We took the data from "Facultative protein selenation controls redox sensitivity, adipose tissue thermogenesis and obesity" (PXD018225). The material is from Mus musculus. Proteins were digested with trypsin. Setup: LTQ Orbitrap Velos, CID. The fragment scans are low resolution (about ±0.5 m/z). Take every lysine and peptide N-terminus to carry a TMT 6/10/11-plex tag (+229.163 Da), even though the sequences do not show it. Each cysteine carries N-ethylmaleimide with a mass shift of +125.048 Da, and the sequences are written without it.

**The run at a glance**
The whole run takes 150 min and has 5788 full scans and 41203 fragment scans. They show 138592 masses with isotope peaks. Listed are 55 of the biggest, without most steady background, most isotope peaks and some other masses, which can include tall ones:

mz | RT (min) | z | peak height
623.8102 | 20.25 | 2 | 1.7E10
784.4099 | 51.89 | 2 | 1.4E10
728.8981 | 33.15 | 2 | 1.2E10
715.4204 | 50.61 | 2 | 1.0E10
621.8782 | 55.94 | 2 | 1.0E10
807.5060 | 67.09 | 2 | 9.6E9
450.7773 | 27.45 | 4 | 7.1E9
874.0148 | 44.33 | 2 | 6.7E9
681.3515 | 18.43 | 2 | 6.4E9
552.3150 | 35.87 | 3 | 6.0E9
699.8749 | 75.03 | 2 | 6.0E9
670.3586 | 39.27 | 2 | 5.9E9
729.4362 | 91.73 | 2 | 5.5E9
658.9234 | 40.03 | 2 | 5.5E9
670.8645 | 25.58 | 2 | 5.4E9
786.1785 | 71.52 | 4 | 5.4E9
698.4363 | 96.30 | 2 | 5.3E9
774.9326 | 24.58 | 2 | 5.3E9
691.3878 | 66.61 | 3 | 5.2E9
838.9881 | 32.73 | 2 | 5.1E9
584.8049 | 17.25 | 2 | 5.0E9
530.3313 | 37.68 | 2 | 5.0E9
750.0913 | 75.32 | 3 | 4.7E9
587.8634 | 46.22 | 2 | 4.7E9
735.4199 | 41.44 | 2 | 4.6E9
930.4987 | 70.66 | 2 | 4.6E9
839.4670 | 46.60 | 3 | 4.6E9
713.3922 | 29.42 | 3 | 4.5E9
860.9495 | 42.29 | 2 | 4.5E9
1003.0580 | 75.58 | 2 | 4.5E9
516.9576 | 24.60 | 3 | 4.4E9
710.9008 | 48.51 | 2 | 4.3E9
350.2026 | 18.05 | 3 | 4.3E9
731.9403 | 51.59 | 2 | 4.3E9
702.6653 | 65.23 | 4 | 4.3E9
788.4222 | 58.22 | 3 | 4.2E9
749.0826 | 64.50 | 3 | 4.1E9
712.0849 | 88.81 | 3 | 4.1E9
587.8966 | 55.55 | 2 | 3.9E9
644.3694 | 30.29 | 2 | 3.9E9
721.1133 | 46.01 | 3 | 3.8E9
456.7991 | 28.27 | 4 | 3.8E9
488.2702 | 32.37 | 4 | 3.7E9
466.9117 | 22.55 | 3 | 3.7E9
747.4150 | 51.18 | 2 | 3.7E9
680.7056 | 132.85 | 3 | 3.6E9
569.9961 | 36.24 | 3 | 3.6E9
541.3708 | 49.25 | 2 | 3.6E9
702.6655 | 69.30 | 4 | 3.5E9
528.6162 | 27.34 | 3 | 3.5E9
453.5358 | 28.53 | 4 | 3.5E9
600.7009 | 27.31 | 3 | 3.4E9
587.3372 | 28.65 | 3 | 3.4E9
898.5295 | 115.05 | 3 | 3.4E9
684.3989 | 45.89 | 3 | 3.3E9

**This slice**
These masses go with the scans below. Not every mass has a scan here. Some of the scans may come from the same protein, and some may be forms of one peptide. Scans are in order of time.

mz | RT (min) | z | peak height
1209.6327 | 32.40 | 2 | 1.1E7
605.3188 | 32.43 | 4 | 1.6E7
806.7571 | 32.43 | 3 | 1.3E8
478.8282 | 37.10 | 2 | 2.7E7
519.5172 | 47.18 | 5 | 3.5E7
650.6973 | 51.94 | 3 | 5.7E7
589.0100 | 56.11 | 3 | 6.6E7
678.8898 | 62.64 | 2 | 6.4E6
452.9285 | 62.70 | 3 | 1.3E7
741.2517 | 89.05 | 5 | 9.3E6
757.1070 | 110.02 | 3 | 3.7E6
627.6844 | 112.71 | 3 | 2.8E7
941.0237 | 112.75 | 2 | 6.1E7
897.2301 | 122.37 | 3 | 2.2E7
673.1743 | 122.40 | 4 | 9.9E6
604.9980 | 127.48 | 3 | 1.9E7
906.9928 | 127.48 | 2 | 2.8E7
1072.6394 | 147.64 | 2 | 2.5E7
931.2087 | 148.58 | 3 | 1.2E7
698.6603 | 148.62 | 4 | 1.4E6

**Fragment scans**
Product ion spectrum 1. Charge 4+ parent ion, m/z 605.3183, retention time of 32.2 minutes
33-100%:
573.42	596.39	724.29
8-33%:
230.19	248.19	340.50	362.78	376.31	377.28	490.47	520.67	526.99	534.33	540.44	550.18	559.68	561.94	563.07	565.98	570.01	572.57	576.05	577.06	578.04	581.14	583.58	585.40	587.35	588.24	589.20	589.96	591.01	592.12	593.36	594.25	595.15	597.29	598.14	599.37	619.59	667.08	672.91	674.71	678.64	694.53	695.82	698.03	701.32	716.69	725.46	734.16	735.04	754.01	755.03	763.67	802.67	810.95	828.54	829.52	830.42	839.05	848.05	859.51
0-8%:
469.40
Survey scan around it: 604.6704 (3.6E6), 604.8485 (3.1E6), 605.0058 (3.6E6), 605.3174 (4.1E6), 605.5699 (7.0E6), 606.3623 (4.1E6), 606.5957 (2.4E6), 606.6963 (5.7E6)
Labelled peaks: 724.29: y6+ | 573.42: y15+++ | 701.32: b5+ | 848.05: b14++ | 698.03: y12++ or b11++ | 859.51: y15++ | 725.46: y6+ iso1
Rank 1: ASPDTPPERVDENGPELLPR
Probability: 0.85
Lower-ranked matches: anything else (0.15)

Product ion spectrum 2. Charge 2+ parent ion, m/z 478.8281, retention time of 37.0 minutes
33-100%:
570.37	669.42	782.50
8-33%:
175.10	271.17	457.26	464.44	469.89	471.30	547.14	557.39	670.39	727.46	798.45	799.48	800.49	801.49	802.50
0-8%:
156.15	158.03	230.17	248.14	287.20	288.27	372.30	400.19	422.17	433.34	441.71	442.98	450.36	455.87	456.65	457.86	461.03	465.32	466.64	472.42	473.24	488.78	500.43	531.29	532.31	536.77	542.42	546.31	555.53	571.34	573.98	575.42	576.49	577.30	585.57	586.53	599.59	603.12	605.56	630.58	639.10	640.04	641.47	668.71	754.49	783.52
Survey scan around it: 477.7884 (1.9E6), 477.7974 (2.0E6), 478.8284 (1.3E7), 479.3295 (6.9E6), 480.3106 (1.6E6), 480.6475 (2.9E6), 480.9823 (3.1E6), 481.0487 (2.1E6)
Labelled peaks: 669.42: b5+ | 782.50: b6+ | 570.37: b4+ | 175.10: y1+ | 469.89: p-H2O++ | 670.39: y6+ | 271.17: y2-NH3+ | 557.39: y5+ | 457.26: b3+ | 641.47: a5+ | 400.19: b2+ | 571.34: b4+ iso1 | 158.03: y1-NH3+ | 287.20: b1+ | 783.52: b6+ iso1 | 754.49: a6+ | 372.30: a2+
Rank 1: GLGLVIR
Probability: 0.95

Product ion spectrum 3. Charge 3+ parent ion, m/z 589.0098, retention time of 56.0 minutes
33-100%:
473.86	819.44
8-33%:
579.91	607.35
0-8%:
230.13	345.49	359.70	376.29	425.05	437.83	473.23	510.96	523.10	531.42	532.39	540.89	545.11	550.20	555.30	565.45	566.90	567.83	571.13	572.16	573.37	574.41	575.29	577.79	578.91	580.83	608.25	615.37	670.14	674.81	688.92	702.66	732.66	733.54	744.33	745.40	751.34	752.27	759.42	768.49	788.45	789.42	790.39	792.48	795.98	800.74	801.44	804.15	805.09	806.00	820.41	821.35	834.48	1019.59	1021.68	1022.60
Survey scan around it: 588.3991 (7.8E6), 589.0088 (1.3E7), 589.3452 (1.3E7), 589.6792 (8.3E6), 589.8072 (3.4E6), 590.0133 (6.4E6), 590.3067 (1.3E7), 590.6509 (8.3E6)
Labelled peaks: 473.86: b4++ | 819.44: y7+ | 579.91: b6++ | 607.35: y5+ | 820.41: y7+ iso1 | 688.92: b8++ | 615.37: b7++ | 745.40: b9++ | 608.25: y5+ iso1
Rank 1: MKIDPDAFITR
Probability: 0.99

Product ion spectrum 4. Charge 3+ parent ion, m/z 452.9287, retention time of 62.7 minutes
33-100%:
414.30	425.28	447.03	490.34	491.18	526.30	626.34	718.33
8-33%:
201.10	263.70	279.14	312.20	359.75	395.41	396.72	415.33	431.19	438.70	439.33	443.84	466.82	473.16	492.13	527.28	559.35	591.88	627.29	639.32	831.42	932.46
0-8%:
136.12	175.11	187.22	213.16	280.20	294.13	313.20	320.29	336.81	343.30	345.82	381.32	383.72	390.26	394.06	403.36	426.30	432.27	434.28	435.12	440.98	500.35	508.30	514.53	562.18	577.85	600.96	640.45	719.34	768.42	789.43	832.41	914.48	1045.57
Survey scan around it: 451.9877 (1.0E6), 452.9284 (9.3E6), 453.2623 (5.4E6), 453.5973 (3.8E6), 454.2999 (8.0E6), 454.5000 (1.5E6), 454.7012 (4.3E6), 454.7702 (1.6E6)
Labelled peaks: 447.03: p-H2O+++ | 526.30: y4+ | 425.28: y3+ | 718.33: b3+ | 490.34: b2+ | 312.20: y2+ | 466.82: b5++ | 831.42: b4+ | 639.32: y5+ | 263.70: y4++ | 359.75: b3++ | 591.88: b7++ | 527.28: y4+ iso1 | 932.46: b5+ | 175.11: y1+ | 914.48: b5-H2O+ | 719.34: b3+ iso1 | 343.30: b1+ | 426.30: y3+ iso1 | 832.41: b4+ iso1 | 213.16: y3++ | 320.29: y5++ | 1045.57: b6+ | 434.28: y6++ | 640.45: y5+ iso1 | 294.13: y2-H2O+
Rank 1: LFCLTLHR
Probability: 0.99

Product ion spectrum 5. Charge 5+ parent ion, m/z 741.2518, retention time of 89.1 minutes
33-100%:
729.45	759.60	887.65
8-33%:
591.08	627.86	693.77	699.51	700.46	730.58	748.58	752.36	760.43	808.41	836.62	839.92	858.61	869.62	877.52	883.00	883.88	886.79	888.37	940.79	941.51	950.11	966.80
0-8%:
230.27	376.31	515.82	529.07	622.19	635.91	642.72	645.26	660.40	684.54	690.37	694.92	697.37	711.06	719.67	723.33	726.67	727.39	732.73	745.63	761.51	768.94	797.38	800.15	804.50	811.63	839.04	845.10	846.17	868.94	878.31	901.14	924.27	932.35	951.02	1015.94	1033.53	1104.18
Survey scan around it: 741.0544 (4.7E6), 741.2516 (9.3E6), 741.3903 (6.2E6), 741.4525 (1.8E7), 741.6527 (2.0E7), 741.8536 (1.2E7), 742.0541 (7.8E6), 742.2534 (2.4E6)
Labelled peaks: 729.45: y15+++ | 759.60: b8++ | 699.51: y4+ | 966.80: y13++ | 748.58: y9++ | 869.62: y11++ | 700.46: y4+ iso1 | 808.41: b9++ | 883.00: b18+++ | 693.77: b13+++ | 660.40: b3+ | 376.31: y1+
Rank 1: MIWWANKEPRPPLEPQTIKPILK
Probability: 0.99

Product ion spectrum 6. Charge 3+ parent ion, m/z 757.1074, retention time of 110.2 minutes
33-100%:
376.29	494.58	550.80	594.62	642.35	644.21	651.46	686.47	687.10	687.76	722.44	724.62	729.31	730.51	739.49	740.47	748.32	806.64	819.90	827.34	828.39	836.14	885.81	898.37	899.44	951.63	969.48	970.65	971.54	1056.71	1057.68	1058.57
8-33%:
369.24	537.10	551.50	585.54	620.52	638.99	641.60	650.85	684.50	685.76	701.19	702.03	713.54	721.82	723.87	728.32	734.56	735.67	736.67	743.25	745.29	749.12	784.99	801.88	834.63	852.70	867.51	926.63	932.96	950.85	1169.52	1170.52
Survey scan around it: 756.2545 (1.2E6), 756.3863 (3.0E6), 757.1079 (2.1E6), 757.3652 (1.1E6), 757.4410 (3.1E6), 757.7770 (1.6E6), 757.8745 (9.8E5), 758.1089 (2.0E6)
Labelled peaks: 594.62: b7++ | 686.47: b2+ or b9++ | 722.44: b10++ | 885.81: b12++ | 836.14: b11++ | 898.37: y7+ | 827.34: y6+ | 969.48: y8+ | 494.58: b5++ | 899.44: y7+ iso1 | 550.80: b6++ | 650.85: b8++ | 1169.52: y10+ | 585.54: y10++ | 1170.52: y10+ iso1 | 369.24: y3+ | 950.85: b13++
Rank 1: VKGPFLSLAACVMPPR
Probability: 0.99

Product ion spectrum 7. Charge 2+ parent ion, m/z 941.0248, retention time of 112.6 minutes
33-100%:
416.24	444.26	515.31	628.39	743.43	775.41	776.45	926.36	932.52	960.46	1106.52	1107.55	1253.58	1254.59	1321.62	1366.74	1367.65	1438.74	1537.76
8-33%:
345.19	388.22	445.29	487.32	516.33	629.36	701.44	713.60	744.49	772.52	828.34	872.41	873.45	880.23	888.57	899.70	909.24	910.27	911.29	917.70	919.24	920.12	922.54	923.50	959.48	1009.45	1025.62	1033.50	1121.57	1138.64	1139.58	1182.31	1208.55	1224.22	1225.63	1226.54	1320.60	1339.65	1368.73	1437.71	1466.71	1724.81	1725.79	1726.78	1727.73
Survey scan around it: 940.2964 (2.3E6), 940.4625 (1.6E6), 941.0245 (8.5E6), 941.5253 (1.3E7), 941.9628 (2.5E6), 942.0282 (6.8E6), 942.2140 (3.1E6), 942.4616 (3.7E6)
Labelled peaks: 515.31: b3+ | 628.39: b4+ | 1253.58: y11+ | 444.26: y4+ | 775.41: b5+ | 1106.52: y10+ | 1366.74: y12+ | 416.24: b2+ | 743.43: y7+ | 345.19: b1+ | 1437.71: b11+ | 959.48: y9+ | 516.33: b3+ iso1 | 922.54: b6+ | 1009.45: b7+ | 445.29: y4+ iso1 | 1225.63: b9+ | 388.22: a2+ | 872.41: y8+ | 487.32: a3+ | 1320.60: b10-H2O+ | 1138.64: b8+ | 1226.54: b9+ iso1
Rank 1: DAVLFFSESLVPTAR
Probability: 0.99

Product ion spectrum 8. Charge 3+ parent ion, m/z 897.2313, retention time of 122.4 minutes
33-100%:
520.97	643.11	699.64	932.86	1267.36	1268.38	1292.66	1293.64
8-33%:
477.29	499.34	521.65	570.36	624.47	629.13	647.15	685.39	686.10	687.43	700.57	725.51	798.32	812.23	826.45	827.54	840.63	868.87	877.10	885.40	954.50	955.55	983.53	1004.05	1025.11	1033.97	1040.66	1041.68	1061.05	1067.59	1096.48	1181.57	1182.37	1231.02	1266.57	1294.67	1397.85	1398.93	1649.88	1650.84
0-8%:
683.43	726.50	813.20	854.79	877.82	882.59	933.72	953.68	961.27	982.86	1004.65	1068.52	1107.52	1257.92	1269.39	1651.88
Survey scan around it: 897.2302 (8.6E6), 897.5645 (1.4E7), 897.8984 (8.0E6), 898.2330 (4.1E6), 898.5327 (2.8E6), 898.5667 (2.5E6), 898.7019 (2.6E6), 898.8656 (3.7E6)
Labelled peaks: 699.64: b9++ | 1292.66: y9+ | 1293.64: y9+ iso1 | 643.11: b8++ | 520.97: b6++ | 932.86: b13++ | 1181.57: y17++ | 812.23: b11++ | 868.87: b12++ | 826.45: y5+ | 954.50: y6+ | 624.47: y3+ | 1096.48: y15++ | 1040.66: b6+ | 1061.05: y14++ | 647.15: y9++ | 725.51: y4+ | 1649.88: y12+ | 1041.68: b6+ iso1 | 983.53: b14++ | 827.54: y5+ iso1 | 477.29: y2+ | 1067.59: y7+ | 955.55: y6+ iso1 | 1397.85: b9+ | 1025.11: b15-NH3++ or b15-H2O++ | 570.36: b4+ | 499.34: b3+ | 1033.97: b15++ | 1004.05: y13++ | 726.50: y4+ iso1 | 683.43: b5+ | 1068.52: y7+ iso1
Rank 1: VGIALKPFLPQLQTTFTK
Probability: 0.99

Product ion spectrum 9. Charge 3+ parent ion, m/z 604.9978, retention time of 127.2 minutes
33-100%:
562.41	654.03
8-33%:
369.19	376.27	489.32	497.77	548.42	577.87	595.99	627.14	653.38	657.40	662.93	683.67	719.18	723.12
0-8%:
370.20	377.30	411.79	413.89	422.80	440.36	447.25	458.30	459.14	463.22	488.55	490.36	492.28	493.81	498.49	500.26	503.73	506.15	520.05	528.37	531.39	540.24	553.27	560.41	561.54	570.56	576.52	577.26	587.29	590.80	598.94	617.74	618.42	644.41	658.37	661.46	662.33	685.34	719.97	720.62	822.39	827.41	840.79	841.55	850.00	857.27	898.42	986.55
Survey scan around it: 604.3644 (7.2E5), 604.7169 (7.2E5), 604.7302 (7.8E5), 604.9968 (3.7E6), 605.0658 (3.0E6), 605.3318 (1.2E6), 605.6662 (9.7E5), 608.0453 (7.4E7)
Relative to scan 6, the neutral mass is about 456.33 Da lighter. Recurring here: scan 6's y3+, y6+ and y7+. Moved by the same mass, divided by the ion's charge: that scan's b12++ to 657.40 (b10++ here), b13++ to 723.12 (b11++ here).
Labelled peaks: 657.40: b10++ | 723.12: b11++ | 369.19: y3+ | 500.26: y4+ | 827.41: y6+ | 986.55: b8+ | 370.20: y3+ iso1 | 531.39: b3+ | 898.42: y7+
Rank 1: GPFLSLAACVMPPR
Probability: 0.90

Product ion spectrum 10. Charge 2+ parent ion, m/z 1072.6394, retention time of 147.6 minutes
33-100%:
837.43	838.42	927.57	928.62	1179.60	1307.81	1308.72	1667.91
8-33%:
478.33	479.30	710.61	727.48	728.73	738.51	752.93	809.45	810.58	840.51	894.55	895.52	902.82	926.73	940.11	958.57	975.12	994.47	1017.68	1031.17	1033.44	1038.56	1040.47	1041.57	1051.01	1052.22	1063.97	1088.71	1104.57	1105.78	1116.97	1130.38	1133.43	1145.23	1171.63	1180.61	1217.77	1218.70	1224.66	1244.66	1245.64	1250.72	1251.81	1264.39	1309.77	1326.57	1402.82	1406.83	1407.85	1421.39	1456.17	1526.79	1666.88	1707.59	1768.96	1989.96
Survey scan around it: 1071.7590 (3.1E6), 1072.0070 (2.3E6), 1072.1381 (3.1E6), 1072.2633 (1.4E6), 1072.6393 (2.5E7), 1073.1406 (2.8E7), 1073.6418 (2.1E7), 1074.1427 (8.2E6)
Labelled peaks: 1307.81: y9+ | 927.57: y5+ | 837.43: b5+ | 738.51: b4+ | 1217.77: b9+ | 478.33: b2+ | 1218.70: b9+ iso1 | 1250.72: y8+ | 1251.81: y8+ iso1 | 894.55: b6+ | 1063.97: p-H2O++ | 809.45: a5+ | 1666.88: y12+ | 1768.96: b13+ | 1407.85: y10+ iso1 | 1406.83: y10+ | 1104.57: b8+
Rank 1: FTPYVGPIIPCILK
Probability: 0.99

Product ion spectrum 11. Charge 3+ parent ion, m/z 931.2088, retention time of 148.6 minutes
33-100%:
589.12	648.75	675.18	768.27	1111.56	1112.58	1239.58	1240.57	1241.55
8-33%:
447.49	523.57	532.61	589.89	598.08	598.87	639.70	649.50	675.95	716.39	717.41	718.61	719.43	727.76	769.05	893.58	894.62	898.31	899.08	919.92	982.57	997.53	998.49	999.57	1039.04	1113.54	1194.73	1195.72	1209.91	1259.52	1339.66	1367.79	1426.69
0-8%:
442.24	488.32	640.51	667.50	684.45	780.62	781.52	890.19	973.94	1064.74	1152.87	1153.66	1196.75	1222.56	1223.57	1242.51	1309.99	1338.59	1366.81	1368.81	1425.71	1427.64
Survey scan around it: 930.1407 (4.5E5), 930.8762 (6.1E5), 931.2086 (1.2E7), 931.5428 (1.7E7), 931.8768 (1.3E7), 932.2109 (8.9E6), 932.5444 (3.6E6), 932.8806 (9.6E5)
Labelled peaks: 675.18: b11-H2O++ | 768.27: b13-H2O++ | 1239.58: y10+ | 1111.56: y9+ | 898.31: b15++ | 718.61: b12-H2O++ | 997.53: y8+ | 598.08: b9++ | 893.58: b6+ | 447.49: b6++ | 716.39: y5+ | 1194.73: b9+ | 1195.72: b9+ iso1 | 1039.04: b18++ | 727.76: b12++ | 717.41: y5+ iso1 | 982.57: b17++ | 1425.71: y12+ | 1338.59: y11+ | 1152.87: b19++ | 1366.81: b11+ | 780.62: b5+ | 1222.56: y10-NH3+ | 488.32: y4+ | 667.50: b4+ | 442.24: b2+
Rank 1: VLPQLISTITASVQNPALCLVTR
Probability: 0.99

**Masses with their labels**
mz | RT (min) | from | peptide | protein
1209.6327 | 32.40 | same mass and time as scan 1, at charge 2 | ASPDTPPERVDENGPELLPR | Gcn1
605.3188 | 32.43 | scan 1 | ASPDTPPERVDENGPELLPR | Gcn1
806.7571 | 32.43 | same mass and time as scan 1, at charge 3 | ASPDTPPERVDENGPELLPR | Gcn1
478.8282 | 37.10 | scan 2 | GLGLVIR | Gcn1 (or a close relative)
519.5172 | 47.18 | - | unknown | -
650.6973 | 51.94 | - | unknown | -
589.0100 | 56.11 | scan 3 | MKIDPDAFITR | Gcn1
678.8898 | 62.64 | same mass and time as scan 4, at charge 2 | LFCLTLHR | Gcn1
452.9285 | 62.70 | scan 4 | LFCLTLHR | Gcn1
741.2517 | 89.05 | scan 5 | MIWWANKEPRPPLEPQTIKPILK | Gcn1
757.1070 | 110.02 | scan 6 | VKGPFLSLAACVMPPR | Gcn1
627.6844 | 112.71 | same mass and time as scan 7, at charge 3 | DAVLFFSESLVPTAR | Gcn1
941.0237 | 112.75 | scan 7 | DAVLFFSESLVPTAR | Gcn1
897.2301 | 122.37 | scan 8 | VGIALKPFLPQLQTTFTK | Gcn1
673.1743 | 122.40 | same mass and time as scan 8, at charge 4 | VGIALKPFLPQLQTTFTK | Gcn1
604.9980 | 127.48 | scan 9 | GPFLSLAACVMPPR | Gcn1
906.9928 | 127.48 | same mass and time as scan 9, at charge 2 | GPFLSLAACVMPPR | Gcn1
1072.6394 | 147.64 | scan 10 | FTPYVGPIIPCILK | Gcn1
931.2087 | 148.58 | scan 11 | VLPQLISTITASVQNPALCLVTR | Gcn1
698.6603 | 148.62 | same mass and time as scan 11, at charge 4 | VLPQLISTITASVQNPALCLVTR | Gcn1

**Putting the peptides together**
- Scans 1, 2, 3, 4, 5, 6, 7, 8, 9, 10 and 11: 11 peptides of Stalled ribosome sensor GCN1 (Gcn1, E9PVA8). These scans cover residues 53-60, 694-704, 738-760, 897-912, 1018-1037, 1771-1784, 1997-2011, 2286-2292, 2337-2354 and 2573-2595 of its 2671 residues. 1 of the peptides could also come from a close relative.